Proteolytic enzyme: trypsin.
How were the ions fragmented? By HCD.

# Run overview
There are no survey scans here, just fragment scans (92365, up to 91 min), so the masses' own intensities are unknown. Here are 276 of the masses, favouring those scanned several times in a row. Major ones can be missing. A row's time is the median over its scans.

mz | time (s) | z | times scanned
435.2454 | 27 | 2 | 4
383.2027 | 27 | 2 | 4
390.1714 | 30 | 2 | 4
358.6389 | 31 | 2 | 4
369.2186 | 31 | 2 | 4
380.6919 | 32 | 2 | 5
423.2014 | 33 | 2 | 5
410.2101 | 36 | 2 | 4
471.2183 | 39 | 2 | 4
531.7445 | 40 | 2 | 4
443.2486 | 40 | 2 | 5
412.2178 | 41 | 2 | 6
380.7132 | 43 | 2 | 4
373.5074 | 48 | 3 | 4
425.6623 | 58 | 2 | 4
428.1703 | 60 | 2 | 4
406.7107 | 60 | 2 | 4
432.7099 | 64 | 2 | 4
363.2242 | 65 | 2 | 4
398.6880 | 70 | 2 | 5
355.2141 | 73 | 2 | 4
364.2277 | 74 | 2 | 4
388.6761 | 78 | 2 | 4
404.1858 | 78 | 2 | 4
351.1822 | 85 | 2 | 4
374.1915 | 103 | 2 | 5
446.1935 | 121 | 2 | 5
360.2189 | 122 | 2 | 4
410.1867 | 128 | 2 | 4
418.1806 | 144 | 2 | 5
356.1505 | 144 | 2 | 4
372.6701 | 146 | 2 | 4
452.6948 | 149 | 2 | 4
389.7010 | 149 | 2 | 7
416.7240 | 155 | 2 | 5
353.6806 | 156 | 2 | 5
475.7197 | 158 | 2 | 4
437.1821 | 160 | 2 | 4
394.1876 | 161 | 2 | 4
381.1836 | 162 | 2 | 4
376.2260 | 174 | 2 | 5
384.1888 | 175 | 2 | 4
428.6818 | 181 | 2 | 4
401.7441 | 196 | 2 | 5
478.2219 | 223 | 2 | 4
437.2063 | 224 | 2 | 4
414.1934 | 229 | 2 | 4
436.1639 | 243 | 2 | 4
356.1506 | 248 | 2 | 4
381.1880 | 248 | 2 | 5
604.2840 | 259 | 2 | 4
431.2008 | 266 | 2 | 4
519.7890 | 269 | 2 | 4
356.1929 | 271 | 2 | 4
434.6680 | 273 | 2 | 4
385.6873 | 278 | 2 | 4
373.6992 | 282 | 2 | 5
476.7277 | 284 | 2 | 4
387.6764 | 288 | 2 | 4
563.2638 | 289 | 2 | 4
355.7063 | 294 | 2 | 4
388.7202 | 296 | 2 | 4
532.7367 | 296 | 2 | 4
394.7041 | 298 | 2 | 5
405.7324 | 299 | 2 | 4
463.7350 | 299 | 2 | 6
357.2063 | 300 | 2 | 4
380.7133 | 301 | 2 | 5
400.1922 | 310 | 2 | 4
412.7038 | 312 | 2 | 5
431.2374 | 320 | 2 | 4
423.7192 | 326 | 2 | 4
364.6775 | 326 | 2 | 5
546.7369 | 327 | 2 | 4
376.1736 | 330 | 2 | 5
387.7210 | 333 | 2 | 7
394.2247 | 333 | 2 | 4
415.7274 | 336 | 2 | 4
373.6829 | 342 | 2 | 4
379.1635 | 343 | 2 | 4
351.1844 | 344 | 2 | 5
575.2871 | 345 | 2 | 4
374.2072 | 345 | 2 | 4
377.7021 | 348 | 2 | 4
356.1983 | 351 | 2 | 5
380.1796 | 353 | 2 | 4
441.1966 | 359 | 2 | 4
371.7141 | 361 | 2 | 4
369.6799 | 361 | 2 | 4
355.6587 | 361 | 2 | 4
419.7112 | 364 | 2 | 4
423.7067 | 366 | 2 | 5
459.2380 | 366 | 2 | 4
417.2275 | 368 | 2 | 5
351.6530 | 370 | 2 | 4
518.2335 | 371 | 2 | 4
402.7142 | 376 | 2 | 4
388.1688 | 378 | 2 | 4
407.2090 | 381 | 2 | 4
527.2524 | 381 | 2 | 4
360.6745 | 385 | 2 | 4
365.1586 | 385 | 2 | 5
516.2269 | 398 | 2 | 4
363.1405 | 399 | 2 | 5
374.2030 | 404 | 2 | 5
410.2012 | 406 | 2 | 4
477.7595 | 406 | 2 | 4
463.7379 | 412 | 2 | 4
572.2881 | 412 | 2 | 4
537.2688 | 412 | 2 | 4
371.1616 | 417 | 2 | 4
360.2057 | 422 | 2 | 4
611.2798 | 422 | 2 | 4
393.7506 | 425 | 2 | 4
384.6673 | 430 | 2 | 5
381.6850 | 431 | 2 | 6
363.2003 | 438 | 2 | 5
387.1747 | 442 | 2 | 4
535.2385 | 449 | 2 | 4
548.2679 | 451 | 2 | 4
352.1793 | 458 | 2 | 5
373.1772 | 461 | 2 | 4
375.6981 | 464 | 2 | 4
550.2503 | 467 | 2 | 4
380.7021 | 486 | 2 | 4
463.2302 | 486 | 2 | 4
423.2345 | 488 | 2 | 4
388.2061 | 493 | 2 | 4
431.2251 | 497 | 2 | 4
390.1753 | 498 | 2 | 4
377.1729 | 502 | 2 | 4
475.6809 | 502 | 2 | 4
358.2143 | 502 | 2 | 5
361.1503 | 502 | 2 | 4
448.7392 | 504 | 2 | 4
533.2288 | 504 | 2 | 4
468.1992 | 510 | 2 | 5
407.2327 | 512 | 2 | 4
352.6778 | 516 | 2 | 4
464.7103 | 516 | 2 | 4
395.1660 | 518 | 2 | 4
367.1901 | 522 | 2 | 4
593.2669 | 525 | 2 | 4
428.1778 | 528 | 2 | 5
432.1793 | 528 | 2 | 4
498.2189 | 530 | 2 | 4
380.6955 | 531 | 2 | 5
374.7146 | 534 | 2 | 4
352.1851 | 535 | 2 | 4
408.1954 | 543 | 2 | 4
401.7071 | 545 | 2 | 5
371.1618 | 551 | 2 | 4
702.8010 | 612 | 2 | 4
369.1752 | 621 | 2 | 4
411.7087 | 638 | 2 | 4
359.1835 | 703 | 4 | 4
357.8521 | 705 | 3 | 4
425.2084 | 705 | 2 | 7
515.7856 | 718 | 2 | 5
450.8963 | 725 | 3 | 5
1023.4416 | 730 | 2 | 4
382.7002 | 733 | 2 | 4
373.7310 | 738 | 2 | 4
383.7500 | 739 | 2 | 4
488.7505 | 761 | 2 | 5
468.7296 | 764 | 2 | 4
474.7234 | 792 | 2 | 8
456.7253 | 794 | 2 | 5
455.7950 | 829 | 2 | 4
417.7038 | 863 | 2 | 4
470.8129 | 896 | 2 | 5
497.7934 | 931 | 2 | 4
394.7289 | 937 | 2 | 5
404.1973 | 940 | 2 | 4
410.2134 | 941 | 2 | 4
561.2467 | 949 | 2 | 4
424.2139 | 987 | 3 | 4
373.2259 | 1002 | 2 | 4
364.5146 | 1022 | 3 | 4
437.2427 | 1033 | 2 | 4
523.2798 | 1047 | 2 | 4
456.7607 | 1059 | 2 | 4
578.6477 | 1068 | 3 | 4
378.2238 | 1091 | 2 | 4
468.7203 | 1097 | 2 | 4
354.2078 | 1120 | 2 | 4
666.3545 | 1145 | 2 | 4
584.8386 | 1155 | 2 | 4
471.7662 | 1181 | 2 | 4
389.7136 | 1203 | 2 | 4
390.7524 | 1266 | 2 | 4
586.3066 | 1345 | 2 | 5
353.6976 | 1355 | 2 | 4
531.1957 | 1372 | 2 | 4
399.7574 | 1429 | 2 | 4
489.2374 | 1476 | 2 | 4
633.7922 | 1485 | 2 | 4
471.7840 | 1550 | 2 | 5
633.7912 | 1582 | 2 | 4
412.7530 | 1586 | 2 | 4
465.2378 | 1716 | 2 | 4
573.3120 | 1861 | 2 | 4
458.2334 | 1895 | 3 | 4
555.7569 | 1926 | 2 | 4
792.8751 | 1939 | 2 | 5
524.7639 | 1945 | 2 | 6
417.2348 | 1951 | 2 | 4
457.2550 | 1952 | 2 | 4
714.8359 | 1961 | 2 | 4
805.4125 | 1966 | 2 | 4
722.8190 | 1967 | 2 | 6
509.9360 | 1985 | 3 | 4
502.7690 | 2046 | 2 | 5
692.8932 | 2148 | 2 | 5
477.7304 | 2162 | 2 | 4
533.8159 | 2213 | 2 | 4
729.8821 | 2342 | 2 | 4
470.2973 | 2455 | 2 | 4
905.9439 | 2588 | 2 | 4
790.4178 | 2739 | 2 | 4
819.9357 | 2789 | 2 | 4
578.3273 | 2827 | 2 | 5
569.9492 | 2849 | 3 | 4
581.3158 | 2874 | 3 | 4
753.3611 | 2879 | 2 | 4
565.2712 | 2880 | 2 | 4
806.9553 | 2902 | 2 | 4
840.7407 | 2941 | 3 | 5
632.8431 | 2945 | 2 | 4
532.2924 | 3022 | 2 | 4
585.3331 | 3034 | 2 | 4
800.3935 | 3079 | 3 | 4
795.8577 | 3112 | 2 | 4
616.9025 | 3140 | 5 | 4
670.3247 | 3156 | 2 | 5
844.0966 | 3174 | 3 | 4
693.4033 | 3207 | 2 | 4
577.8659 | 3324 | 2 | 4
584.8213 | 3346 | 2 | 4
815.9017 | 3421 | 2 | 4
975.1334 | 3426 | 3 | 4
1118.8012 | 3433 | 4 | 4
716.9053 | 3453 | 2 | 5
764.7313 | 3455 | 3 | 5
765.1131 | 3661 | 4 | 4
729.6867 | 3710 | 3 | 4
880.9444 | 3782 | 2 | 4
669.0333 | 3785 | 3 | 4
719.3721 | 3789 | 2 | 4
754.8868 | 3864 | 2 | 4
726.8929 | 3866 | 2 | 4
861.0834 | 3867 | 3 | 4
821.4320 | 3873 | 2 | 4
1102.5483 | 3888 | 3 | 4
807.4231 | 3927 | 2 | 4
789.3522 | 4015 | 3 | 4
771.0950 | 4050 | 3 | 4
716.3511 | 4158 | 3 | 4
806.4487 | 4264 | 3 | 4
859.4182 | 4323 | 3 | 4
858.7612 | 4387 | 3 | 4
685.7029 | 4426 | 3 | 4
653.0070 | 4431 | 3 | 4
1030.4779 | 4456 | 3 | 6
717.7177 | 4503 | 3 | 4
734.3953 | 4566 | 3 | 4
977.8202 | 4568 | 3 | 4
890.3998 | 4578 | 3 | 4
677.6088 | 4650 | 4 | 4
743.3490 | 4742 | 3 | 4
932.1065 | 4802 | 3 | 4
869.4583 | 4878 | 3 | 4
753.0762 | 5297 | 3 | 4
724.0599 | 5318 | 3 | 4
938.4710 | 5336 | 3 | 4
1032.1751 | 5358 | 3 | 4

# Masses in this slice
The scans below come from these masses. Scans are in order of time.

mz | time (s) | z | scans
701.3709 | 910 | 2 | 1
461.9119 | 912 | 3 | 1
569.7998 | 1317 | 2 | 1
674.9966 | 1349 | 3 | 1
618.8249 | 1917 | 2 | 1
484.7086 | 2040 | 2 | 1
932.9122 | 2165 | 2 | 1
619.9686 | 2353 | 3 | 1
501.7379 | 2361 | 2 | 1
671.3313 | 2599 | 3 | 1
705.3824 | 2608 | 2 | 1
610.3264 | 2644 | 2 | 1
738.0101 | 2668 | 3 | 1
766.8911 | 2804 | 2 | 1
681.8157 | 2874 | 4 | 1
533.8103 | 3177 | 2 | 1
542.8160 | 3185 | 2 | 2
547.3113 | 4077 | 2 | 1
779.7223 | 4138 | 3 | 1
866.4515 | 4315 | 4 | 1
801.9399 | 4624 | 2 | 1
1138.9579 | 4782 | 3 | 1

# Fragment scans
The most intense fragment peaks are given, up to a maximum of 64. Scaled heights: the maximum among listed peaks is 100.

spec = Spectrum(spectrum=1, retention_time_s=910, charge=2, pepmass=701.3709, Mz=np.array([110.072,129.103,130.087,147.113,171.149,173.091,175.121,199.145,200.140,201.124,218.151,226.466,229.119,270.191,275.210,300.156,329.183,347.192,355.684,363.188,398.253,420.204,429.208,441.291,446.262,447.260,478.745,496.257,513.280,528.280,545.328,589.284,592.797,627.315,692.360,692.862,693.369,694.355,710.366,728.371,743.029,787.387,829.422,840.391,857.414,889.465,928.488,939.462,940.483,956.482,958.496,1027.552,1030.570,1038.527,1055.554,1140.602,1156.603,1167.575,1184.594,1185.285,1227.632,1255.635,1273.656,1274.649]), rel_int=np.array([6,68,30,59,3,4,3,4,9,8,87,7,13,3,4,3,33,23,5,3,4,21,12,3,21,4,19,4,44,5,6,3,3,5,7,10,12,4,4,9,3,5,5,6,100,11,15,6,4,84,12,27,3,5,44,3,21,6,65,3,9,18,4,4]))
Likeliest peptide: RIQDGGTEVVEAK
Match confidence: very strong
Marked peaks:
  129.10 y1-H2O
  130.09 y1-NH3
  147.11 y1
  171.15 internal VV-CO
  199.15 internal VV
  200.14 y2-H2O
  201.12 y2-NH3
  218.15 y2
  229.12 internal EV
  270.19 b2
  300.16 internal VEA
  329.18 y3-H2O
  347.19 y3
  355.68 b7-H2O(2+)
  398.25 b3
  420.20 b8-H2O(2+)
  429.21 b8(2+)
  446.26 y4
  478.75 b9(2+)
  496.26 b4-NH3
  513.28 b4
  528.28 b10(2+)
  545.33 y5
  592.80 b11(2+)
  627.32 b6
  692.36 prec-H2O(2+)
  692.86 prec-NH3(2+)
  693.37 prec-NH3(2+) 13C
  710.37 b7-H2O
  728.37 b7
  829.42 a8
  840.39 b8-NH3
  857.41 b8
  889.47 y9
  928.49 a9
  939.46 b9-NH3
  956.48 b9
  1027.55 a10
  1038.53 b10-NH3
  1055.55 b10
  1156.60 a11
  1167.58 b11-NH3
  1184.59 b11
  1227.63 y12-H2O
  1255.64 b12

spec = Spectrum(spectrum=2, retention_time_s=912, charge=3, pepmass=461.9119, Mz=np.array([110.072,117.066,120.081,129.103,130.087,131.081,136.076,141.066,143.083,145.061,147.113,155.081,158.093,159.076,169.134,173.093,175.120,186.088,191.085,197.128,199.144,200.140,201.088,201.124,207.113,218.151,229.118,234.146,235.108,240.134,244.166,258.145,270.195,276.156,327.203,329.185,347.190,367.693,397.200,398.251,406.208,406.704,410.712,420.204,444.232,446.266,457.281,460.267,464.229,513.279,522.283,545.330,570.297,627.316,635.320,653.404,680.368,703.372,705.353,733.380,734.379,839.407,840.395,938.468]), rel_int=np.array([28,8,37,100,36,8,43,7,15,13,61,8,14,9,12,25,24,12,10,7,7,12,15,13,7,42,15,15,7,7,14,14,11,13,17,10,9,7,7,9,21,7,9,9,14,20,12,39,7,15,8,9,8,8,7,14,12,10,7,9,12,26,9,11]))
Compared with scan 1, the neutral mass is about 18.01 Da lighter. Recurring here: that scan's b3, b4, b6, y1, y2, y3, y4 and y5. Shifted by that mass, divided by the ion's charge: scan 1's b8 to 839.41, b8(2+) to 420.20, b9 to 938.47.
Likeliest peptide: RIQDGGT(-h2o)EVVEAK
Match confidence: weak
Competing matches: RIQDGGTE(-h2o)VVEAK - very weak
The fragments leave the site open.
Marked peaks (top candidate):
  129.10 y1-H2O
  130.09 y1-NH3
  147.11 y1
  200.14 y2-H2O
  201.12 y2-NH3
  218.15 y2
  270.20 b2
  329.19 y3-H2O
  347.19 y3
  398.25 b3
  420.20 b8(2+)
  446.27 y4
  513.28 b4
  545.33 y5
  570.30 b5
  627.32 b6
  839.41 b8
  938.47 b9

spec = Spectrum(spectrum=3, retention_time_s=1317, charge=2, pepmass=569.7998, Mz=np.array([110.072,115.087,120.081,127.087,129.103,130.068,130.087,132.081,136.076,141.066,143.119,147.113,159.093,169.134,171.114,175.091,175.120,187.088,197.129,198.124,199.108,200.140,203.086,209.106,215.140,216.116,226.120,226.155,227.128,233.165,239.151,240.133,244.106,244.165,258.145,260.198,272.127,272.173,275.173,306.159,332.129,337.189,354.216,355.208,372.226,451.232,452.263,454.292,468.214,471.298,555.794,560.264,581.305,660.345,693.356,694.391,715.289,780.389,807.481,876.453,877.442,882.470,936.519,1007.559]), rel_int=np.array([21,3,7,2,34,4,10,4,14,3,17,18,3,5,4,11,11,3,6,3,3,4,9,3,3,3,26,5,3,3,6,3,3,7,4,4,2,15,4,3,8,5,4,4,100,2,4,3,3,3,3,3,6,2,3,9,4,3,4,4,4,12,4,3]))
Likeliest peptide: MAEILEAHPK
Match confidence: very strong
Marked peaks:
  110.07 Imm-H
  129.10 y1-H2O
  130.09 y1-NH3
  147.11 y1
  175.09 a2
  203.09 b2
  226.16 y2-H2O
  244.17 y2
  306.16 internal AHP
  332.13 b3
  451.23 internal LEAH
  452.26 y4
  581.31 y5
  694.39 y6
  807.48 y7
  936.52 y8
  1007.56 y9

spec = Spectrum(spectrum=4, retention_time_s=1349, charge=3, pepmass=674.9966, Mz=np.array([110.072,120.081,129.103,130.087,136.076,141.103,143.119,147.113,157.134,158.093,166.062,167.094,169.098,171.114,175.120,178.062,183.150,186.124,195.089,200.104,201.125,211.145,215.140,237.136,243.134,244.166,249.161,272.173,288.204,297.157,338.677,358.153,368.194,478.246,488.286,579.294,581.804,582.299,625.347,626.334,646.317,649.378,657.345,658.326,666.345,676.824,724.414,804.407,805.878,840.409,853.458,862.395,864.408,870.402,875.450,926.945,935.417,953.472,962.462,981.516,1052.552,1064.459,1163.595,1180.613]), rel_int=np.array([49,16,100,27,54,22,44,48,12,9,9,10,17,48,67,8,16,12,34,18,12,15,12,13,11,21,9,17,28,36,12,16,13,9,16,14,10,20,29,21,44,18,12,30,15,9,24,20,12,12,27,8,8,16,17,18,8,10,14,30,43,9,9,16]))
Likeliest peptide: no reliable match

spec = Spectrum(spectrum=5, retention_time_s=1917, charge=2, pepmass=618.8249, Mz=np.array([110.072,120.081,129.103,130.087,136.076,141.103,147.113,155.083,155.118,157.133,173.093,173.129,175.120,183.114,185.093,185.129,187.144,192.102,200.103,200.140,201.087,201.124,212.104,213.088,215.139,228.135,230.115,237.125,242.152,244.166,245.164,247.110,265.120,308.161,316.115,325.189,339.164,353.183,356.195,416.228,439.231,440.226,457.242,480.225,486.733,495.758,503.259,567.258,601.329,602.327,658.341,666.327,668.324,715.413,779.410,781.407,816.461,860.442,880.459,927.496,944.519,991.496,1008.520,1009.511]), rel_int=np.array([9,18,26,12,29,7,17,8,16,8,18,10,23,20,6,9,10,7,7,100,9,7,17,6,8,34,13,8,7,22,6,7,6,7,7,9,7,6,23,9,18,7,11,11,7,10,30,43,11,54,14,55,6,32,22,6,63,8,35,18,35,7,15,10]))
Likeliest peptide: NLQTIVSSAM(ox)R selected as M+1
Match confidence: very strong
Marked peaks:
  175.12 y1
  200.14 a2
  228.14 b2
  339.16 b3-NH3
  356.20 b3
  416.23 y4-CH4SO
  439.23 b4-H2O
  457.24 b4
  480.23 y4
  495.76 y9-H2O(2+)
  503.26 y5-CH4SO
  567.26 y5
  602.33 y6-CH4SO
  666.33 y6
  715.41 y7-CH4SO
  779.41 y7
  816.46 y8-CH4SO
  880.46 y8
  944.52 y9-CH4SO
  991.50 y9-NH3
  1008.52 y9

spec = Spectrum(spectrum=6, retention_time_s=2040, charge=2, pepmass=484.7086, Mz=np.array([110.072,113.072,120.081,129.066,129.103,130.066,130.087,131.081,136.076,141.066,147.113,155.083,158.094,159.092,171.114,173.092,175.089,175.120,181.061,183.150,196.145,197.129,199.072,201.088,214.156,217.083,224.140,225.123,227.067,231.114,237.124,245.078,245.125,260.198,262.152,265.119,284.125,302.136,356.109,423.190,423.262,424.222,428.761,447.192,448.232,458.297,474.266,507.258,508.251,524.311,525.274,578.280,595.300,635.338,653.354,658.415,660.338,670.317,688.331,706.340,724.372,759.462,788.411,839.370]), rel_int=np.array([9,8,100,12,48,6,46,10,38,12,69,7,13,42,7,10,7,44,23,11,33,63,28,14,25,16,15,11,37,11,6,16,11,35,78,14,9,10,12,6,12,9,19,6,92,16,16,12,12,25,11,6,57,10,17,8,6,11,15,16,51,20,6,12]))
Likeliest peptide: EDEFWSR
Match confidence: very strong
Marked peaks:
  120.08 Imm-F
  158.09 y1-NH3
  159.09 Imm-W
  175.12 y1
  217.08 a2
  227.07 b2-H2O
  245.08 b2
  245.13 y2-NH3
  262.15 y2
  356.11 b3-H2O
  448.23 y3
  595.30 y4
  706.34 y5-H2O
  839.37 y6

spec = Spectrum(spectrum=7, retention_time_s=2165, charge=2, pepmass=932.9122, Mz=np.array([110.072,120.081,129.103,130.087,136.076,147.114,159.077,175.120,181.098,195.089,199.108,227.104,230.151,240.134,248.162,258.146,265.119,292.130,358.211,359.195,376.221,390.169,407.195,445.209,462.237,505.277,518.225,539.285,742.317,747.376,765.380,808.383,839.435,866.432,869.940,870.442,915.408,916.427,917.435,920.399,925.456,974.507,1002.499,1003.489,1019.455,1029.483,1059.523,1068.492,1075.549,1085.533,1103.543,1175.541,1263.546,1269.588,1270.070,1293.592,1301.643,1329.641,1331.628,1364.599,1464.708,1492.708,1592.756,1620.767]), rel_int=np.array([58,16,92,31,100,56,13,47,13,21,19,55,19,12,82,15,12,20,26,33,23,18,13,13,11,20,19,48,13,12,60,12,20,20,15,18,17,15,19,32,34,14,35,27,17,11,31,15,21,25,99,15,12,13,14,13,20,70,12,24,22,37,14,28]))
Likeliest peptide: SLYHTEDVPQEMMER
Match confidence: strong
Marked peaks:
  110.07 Imm-H
  136.08 Imm-Y
  175.12 y1
  742.32 y12-H2O(2+)
  920.40 y7
  1019.46 y8
  1263.55 y10
  1364.60 y11

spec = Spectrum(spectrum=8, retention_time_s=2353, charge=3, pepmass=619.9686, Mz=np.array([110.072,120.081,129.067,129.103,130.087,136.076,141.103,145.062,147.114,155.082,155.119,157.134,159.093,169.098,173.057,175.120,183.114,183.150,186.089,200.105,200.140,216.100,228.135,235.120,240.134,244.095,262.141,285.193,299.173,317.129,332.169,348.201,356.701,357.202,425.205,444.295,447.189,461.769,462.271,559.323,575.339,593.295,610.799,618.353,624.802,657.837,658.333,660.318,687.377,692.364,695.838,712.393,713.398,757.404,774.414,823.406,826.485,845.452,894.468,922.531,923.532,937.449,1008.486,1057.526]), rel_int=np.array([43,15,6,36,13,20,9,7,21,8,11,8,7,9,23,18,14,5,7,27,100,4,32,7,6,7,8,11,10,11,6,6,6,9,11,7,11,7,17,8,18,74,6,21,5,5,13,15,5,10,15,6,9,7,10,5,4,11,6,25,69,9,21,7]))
Likeliest peptide: DGASGGVASVYHVGPNGWK
Match confidence: strong
Marked peaks:
  110.07 Imm-H
  129.10 y1-H2O
  130.09 y1-NH3
  136.08 Imm-Y
  145.06 a2
  147.11 y1
  159.09 Imm-W
  173.06 b2
  216.10 a3
  244.10 b3
  657.84 y12(2+)
  658.33 y6
  757.40 y7
  894.47 y8
  1057.53 y9

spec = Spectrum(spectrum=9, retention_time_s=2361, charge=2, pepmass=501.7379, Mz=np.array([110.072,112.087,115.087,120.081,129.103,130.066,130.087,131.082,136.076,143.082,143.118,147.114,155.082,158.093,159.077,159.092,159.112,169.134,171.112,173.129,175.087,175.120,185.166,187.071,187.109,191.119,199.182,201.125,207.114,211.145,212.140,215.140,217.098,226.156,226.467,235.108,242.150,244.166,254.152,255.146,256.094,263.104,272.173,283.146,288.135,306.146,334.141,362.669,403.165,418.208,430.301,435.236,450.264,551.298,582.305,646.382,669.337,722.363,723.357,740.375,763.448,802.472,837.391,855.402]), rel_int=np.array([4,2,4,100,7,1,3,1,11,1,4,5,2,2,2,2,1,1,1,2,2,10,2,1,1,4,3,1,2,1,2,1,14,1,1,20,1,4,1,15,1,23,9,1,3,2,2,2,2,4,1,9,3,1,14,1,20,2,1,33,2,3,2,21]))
Likeliest peptide: FDASFYPR
Match confidence: very strong
Marked peaks:
  112.09 Imm-R-NH3
  120.08 Imm-F
  131.08 internal AS-CO
  136.08 Imm-Y
  158.09 y1-NH3
  159.08 internal AS
  175.12 y1
  187.07 internal DA
  235.11 a2
  255.15 y2-NH3
  263.10 b2
  272.17 y2
  283.15 y4-NH3(2+)
  306.15 a3
  334.14 b3
  403.17 b4-H2O
  418.21 y3-NH3
  435.24 y3
  582.31 y4
  669.34 y5
  722.36 y6-H2O
  740.38 y6
  837.39 y7-H2O
  855.40 y7

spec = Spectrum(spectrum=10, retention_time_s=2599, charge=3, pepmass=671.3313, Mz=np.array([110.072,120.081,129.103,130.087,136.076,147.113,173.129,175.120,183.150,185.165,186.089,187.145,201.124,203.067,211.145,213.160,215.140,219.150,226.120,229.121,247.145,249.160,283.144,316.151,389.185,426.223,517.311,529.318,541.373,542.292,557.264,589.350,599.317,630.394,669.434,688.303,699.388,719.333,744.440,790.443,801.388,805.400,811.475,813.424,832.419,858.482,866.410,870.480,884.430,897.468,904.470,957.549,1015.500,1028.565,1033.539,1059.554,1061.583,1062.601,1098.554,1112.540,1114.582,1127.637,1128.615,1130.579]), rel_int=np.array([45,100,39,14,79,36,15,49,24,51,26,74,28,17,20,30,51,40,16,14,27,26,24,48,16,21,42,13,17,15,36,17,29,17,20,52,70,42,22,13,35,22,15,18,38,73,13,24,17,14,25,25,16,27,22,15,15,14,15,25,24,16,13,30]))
Likeliest peptide: FVVHNASELDVLMMHNR
Match confidence: very strong
Marked peaks:
  110.07 Imm-H
  120.08 Imm-F
  175.12 y1
  219.15 a2
  247.15 b2
  426.22 y3
  557.26 y4
  688.30 y5
  801.39 y6
  884.43 b8
  1112.54 b10

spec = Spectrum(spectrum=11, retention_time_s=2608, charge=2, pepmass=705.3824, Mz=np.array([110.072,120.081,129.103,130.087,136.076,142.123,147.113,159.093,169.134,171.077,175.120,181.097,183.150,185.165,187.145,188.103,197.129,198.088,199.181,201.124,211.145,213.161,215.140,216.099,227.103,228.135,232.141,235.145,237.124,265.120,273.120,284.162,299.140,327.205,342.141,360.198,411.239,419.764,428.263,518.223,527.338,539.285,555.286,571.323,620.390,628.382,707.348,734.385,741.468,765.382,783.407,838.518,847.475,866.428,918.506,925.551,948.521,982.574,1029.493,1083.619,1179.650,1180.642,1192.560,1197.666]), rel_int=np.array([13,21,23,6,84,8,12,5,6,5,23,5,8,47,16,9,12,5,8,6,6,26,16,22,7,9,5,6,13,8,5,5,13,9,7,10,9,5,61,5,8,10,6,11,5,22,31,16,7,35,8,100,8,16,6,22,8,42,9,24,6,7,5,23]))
Likeliest peptide: unidentified
Part of the spectrum fits: VLNTGSPITVPVGR (2+, m/z 705.41): y1 175.12, b2 213.16, y2 232.14, b3 327.21, y4 428.26, y6 628.38, y8 838.52, y9 925.55, y10 982.57, y11 1083.62, y12 1197.67

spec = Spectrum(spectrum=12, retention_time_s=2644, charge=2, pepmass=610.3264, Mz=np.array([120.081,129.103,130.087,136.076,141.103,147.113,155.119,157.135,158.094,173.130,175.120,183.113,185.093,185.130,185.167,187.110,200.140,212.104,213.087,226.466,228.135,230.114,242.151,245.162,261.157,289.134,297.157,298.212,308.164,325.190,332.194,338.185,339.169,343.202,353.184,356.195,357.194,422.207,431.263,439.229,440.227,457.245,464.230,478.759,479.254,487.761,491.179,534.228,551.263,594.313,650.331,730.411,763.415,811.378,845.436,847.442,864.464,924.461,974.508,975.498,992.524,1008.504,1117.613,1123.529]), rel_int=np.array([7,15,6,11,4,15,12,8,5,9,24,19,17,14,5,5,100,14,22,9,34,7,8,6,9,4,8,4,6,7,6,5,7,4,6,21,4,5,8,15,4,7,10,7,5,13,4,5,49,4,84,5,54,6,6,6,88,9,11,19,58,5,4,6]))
Likeliest peptide: NLQTIVSSAMR
Match confidence: very strong
Marked peaks:
  158.09 y1-NH3
  175.12 y1
  187.11 internal VS
  200.14 a2
  212.10 internal QT-H2O
  228.14 b2
  230.11 internal QT
  242.15 internal LQ
  289.13 y2-NH3
  338.19 b3-H2O
  339.17 b3-NH3
  356.20 b3
  439.23 b4-H2O
  457.25 b4
  464.23 y4
  487.76 y9-H2O(2+)
  551.26 y5
  650.33 y6
  763.42 y7
  847.44 y8-NH3
  864.46 y8
  974.51 y9-H2O
  975.50 y9-NH3
  992.52 y9

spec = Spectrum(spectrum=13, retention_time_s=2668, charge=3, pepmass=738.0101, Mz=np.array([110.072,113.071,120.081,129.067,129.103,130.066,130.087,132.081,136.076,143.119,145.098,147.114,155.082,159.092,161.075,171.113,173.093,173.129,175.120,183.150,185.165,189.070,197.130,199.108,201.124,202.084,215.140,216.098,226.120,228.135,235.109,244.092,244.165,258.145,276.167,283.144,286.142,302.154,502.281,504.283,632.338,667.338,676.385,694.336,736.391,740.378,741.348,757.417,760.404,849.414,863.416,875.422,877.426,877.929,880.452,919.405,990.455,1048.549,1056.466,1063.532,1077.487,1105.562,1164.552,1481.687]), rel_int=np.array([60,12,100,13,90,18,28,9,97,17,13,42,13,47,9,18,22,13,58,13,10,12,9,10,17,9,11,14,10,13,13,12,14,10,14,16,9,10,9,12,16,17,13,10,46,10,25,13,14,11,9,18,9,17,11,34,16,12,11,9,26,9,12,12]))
Likeliest peptide: GMIVSNEPGYYEDHQFGIR
Match confidence: strong
Marked peaks:
  110.07 Imm-H
  120.08 Imm-F
  136.08 Imm-Y
  161.08 a2
  175.12 y1
  189.07 b2
  302.15 b3
  741.35 y12(2+)
  757.42 y6
  1164.55 y9
  1481.69 y12

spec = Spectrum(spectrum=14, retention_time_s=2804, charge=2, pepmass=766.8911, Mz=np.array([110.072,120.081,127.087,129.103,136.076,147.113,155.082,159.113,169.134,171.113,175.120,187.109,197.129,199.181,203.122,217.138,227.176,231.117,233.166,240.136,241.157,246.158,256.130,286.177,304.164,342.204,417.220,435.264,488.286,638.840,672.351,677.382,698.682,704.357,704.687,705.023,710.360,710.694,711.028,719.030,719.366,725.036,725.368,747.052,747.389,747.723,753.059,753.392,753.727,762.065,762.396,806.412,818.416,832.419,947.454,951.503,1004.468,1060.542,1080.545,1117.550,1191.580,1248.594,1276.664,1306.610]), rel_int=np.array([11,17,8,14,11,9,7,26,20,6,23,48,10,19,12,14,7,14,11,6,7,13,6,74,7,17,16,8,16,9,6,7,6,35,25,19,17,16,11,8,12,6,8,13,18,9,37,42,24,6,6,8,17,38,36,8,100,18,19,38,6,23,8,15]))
Likeliest peptide: LIDMLESNNTNLR
Match confidence: very strong
Marked peaks:
  175.12 y1
  199.18 a2
  227.18 b2
  342.20 b3
  818.42 y7
  947.45 y8
  1060.54 y9
  1191.58 y10
  1306.61 y11

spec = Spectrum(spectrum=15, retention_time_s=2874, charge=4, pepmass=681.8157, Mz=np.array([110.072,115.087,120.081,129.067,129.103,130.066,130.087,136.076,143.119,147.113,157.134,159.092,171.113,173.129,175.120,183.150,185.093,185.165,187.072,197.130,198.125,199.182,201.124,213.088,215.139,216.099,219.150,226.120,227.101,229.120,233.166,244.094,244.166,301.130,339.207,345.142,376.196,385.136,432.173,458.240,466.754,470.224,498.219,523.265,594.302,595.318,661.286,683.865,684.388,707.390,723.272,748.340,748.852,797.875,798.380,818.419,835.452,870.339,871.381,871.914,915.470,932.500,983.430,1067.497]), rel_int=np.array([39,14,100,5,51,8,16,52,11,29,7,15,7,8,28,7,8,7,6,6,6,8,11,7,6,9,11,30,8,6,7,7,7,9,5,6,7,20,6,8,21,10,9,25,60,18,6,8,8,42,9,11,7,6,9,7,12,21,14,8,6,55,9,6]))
Likeliest peptide: YHGSYDFIFVDADKDNYLNYHK
Match confidence: strong
Marked peaks:
  110.07 Imm-H
  120.08 Imm-F
  129.10 y1-H2O
  130.09 y1-NH3
  136.08 Imm-Y
  147.11 y1
  301.13 b2
  723.27 b6
  748.34 y12(2+)
  797.88 y13(2+)
  798.38 y13(2+) 13C
  870.34 b7
  983.43 b8

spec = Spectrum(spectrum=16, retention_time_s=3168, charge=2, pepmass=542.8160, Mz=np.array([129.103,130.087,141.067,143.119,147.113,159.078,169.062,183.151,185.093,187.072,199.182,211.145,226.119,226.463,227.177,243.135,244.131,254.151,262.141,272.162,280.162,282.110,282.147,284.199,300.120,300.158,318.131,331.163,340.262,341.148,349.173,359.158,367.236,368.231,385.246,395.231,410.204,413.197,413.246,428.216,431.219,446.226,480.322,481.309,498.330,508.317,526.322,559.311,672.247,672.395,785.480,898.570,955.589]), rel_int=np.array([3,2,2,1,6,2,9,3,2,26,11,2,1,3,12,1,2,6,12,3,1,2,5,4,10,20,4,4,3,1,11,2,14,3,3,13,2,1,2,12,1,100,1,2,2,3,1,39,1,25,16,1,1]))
Likeliest peptide: Q(deam)GILLTDVPK
Match confidence: very strong
Marked peaks:
  129.10 y1-H2O
  130.09 y1-NH3
  147.11 y1
  159.08 a2
  169.06 b2-H2O
  187.07 b2
  199.18 internal IL-CO
  227.18 internal IL
  272.16 a3
  280.16 y5(2+)
  282.15 b3-H2O
  284.20 internal GIL
  300.16 b3
  340.26 internal ILL
  385.25 a4
  395.23 b4-H2O
  413.25 b4
  498.33 a5
  508.32 b5-H2O
  526.32 b5
  559.31 y5
  672.40 y6
  785.48 y7
  898.57 y8
  955.59 y9

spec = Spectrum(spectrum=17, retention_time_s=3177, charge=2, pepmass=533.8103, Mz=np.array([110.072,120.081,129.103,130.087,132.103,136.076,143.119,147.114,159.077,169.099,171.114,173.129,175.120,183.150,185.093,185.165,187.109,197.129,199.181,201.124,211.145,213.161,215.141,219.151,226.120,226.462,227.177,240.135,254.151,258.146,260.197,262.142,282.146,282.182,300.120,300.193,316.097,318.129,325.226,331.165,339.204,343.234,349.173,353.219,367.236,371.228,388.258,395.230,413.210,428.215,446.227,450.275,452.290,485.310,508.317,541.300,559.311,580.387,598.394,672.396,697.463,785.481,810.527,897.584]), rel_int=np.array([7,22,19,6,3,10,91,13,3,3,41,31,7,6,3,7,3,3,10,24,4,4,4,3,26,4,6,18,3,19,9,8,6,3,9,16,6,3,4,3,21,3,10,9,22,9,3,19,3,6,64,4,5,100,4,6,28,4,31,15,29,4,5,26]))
Against scan 16, the neutral mass is about 18.01 Da lighter. Recurring here: scan 16's y1, y5, y6 and y7. Shifted by that mass: scan 16's b3 to 282.15, b4 to 395.23, b5 to 508.32.
Likeliest peptide: (pyro)-QGILLTDVPK
Match confidence: strong
Marked peaks:
  129.10 y1-H2O
  130.09 y1-NH3
  147.11 y1
  254.15 a3
  282.15 b3
  325.23 y3-H2O
  343.23 y3
  367.24 a4
  395.23 b4
  508.32 b5
  541.30 y5-H2O
  559.31 y5
  672.40 y6
  785.48 y7
Likely co-fragmented peptide: AVSLVLPQLK (2+, m/z 534.34): b2 171.11, b3 258.15, y2 260.20, b4 371.23, y3 388.26, y4 485.31, y5 598.39, y6 697.46, y8 897.58

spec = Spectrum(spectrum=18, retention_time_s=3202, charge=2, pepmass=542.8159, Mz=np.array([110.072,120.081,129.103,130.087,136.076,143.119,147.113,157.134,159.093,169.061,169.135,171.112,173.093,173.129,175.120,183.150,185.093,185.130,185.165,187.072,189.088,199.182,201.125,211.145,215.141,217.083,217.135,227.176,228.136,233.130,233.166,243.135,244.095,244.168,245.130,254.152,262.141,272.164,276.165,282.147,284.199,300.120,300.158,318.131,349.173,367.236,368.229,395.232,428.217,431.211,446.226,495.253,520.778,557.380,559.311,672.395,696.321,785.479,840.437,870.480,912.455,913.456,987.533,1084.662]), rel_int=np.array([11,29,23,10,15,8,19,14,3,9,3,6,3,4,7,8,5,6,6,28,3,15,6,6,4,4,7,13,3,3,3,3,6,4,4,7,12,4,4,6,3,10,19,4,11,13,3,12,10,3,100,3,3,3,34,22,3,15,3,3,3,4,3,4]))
The same precursor as scan 16. Recurring here: that scan's b2, b3, y1, y5, y6 and y7.
Likeliest peptide: Q(deam)GILLTDVPK
Match confidence: very strong
Marked peaks:
  129.10 y1-H2O
  130.09 y1-NH3
  147.11 y1
  169.06 b2-H2O
  187.07 b2
  244.17 y2
  272.16 a3
  282.15 b3-H2O
  284.20 internal GIL
  300.16 b3
  395.23 b4-H2O
  559.31 y5
  672.40 y6
  785.48 y7

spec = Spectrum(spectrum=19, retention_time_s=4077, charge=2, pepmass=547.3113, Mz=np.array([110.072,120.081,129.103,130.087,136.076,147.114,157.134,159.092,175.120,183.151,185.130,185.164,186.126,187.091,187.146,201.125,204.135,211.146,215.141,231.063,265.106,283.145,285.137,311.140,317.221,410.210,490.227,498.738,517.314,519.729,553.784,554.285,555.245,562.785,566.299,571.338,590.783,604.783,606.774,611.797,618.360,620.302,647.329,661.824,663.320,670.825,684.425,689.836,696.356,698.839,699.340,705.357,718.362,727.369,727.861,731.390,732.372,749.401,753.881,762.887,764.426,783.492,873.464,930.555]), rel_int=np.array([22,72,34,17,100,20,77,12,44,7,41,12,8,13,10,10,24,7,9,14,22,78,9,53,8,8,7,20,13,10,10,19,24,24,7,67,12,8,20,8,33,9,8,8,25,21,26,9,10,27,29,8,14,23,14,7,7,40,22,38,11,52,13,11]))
Likeliest peptide: YFVIPLWR
Match confidence: very strong
Marked peaks:
  120.08 Imm-F
  136.08 Imm-Y
  159.09 Imm-W
  175.12 y1
  283.15 a2
  311.14 b2
  410.21 b3
  571.34 y4
  684.43 y5
  783.49 y6
  930.56 y7

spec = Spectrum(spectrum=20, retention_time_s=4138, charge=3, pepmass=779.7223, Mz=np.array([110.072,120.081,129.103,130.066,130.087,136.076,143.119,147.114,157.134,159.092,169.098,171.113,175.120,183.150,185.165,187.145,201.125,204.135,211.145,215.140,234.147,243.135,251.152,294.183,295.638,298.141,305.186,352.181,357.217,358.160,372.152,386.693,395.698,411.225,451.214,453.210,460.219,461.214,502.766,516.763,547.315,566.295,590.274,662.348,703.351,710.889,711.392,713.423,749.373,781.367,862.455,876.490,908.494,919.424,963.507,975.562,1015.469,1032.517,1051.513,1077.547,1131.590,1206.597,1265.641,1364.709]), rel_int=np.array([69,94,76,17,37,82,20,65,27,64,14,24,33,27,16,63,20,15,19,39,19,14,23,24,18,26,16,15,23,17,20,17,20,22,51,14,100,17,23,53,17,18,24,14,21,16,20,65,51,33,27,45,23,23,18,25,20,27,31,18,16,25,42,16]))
Likeliest peptide: HLSDHLSELVENTISDLEASK
Match confidence: very strong
Marked peaks:
  110.07 Imm-H
  129.10 y1-H2O
  130.09 y1-NH3
  147.11 y1
  201.13 internal LS
  234.15 y2
  243.14 internal EL
  251.15 b2
  295.64 b5(2+)
  305.19 y3
  352.18 b6(2+)
  386.69 b7-H2O(2+)
  395.70 b7(2+)
  451.21 b8-H2O(2+)
  453.21 b4
  460.22 b8(2+)
  516.76 b9(2+)
  547.32 y5
  566.30 b10(2+)
  590.27 b5
  662.35 y6
  703.35 b6
  749.37 y7
  862.46 y8
  919.42 b8
  963.51 y9
  1032.52 b9
  1077.55 y10
  1131.59 b10
  1206.60 y11
Likely co-fragmented peptide: TLTAVHDGILEDVVYPAEIVGK (3+, m/z 780.42): y2 204.14, b2 215.14, y7 713.42, y8 876.49, b9 908.49, y9 975.56, b12 1265.64, b13 1364.71

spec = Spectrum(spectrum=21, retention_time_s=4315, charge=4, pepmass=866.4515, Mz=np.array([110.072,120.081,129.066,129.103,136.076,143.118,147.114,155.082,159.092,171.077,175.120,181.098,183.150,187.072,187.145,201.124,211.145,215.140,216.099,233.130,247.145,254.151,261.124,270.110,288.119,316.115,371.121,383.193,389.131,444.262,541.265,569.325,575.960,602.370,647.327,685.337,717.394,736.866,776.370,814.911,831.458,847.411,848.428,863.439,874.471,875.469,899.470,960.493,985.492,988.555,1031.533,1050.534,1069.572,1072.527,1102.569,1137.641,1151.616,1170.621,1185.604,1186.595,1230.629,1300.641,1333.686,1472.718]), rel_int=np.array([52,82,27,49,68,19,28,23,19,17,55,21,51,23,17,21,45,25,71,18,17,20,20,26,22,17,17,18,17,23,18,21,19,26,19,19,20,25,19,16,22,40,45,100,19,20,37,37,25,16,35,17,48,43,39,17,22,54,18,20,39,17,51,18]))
Likeliest peptide: TNPLVSVLHLYDVANTPGVTADISHMDTGAVVR
Match confidence: strong
Marked peaks:
  110.07 Imm-H
  136.08 Imm-Y
  175.12 y1
  216.10 b2
  254.15 internal PGV
  270.11 internal TAD-H2O
  288.12 internal TAD
  541.27 internal PGVTAD
  575.96 y17(3+)
  602.37 y6
  717.39 y7
  736.87 y14(2+)
  814.91 y16(2+)
  848.43 y8
  863.44 y17(2+)
  985.49 y9
  1072.53 y10
  1185.60 y11
  1300.64 y12
  1472.72 y14

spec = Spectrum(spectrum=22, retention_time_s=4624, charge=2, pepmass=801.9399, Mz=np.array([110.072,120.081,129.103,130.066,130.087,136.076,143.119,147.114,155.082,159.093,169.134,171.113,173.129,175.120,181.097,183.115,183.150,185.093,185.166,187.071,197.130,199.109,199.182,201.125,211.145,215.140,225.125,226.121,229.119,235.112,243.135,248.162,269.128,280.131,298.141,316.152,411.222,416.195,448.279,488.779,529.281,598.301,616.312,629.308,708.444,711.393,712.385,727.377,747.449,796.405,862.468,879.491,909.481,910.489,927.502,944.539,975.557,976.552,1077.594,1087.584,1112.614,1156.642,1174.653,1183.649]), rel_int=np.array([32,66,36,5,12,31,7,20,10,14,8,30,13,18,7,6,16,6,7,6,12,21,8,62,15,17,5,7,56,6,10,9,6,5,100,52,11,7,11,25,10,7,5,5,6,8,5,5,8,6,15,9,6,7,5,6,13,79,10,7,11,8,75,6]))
Likeliest peptide: DLSLPTPGNFLSITK
Match confidence: very strong
Marked peaks:
  120.08 Imm-F
  129.10 y1-H2O
  130.09 y1-NH3
  147.11 y1
  155.08 internal PG
  171.11 internal PT-CO
  181.10 internal PT-H2O
  183.15 internal LP-CO
  197.13 internal IT-H2O
  199.11 internal PT
  201.13 a2
  211.15 internal LP
  215.14 internal IT
  229.12 b2
  248.16 y2
  269.13 internal PGN
  298.14 b3-H2O
  316.15 b3
  411.22 b4-H2O
  416.20 internal PGNF
  448.28 y4
  488.78 y9(2+)
  529.28 internal PGNFL
  616.31 internal PGNFLS
  862.47 y8-NH3
  879.49 y8
  976.55 y9
  1077.59 y10
  1156.64 y11-H2O
  1174.65 y11

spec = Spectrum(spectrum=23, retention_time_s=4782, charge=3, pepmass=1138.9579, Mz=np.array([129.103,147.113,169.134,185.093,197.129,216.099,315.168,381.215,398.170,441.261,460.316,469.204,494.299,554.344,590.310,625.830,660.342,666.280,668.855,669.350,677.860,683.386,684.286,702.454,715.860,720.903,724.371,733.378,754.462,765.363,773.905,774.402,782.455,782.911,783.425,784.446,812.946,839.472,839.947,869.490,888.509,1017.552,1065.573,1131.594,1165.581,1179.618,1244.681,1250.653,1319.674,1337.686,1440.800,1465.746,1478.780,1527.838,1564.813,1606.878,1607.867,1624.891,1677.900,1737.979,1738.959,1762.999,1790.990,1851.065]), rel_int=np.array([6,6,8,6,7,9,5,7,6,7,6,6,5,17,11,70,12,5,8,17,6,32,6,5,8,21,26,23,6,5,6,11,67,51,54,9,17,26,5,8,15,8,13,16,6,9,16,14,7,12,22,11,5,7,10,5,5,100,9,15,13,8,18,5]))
Likeliest peptide: RGNILEVGPENASQVILPSPVLNEGELESLLK
Match confidence: very strong
Marked peaks:
  129.10 y1-H2O
  147.11 y1
  169.13 internal PV-CO
  185.09 internal PS
  197.13 internal PV
  216.10 internal SQ
  315.17 internal SQV
  381.22 internal PSPV
  398.17 internal GPEN
  441.26 b4
  460.32 y4
  494.30 internal PSPVL
  554.34 b5
  590.31 b11(2+)
  625.83 b12(2+)
  660.34 b13-H2O(2+)
  669.35 b13(2+)
  683.39 b6
  720.90 y13(2+)
  724.37 b14-H2O(2+)
  733.38 b14(2+)
  754.46 a7
  773.91 b15-H2O(2+)
  774.40 b15-NH3(2+)
  782.46 b7
  782.91 b15(2+)
  812.95 y15(2+)
  839.47 b8
  869.49 y16(2+)
  888.51 y8
  1017.55 y9
  1065.57 b10
  1131.59 y10
  1179.62 b11
  1244.68 y11
  1250.65 b12
  1319.67 b13-H2O
  1337.69 b13
  1440.80 y13
  1465.75 b14
  1527.84 y14
  1564.81 b15
  1606.88 y15-H2O
  1607.87 y15-NH3
  1624.89 y15
  1677.90 b16
  1737.98 y16
  1763.00 a17
  1790.99 b17
  1851.07 y17

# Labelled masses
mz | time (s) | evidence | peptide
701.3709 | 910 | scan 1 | RIQDGGTEVVEAK
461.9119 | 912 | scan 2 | RIQDGGT(-h2o)EVVEAK (site uncertain)
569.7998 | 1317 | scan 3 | MAEILEAHPK
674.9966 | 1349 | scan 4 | not assigned
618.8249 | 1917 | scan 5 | NLQTIVSSAM(ox)R selected as M+1
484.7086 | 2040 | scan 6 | EDEFWSR
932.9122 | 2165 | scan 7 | SLYHTEDVPQEMMER
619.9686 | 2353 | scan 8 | DGASGGVASVYHVGPNGWK
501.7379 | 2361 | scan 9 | FDASFYPR
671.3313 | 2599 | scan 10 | FVVHNASELDVLMMHNR
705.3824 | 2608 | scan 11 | not assigned
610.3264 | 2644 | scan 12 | NLQTIVSSAMR
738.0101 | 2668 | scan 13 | GMIVSNEPGYYEDHQFGIR
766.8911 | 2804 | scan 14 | LIDMLESNNTNLR
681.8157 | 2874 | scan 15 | YHGSYDFIFVDADKDNYLNYHK
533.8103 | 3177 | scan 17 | (pyro)-QGILLTDVPK
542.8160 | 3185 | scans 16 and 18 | Q(deam)GILLTDVPK
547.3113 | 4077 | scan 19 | YFVIPLWR
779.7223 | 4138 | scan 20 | HLSDHLSELVENTISDLEASK
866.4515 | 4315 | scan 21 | TNPLVSVLHLYDVANTPGVTADISHMDTGAVVR
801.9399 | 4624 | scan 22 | DLSLPTPGNFLSITK
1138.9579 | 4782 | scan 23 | RGNILEVGPENASQVILPSPVLNEGELESLLK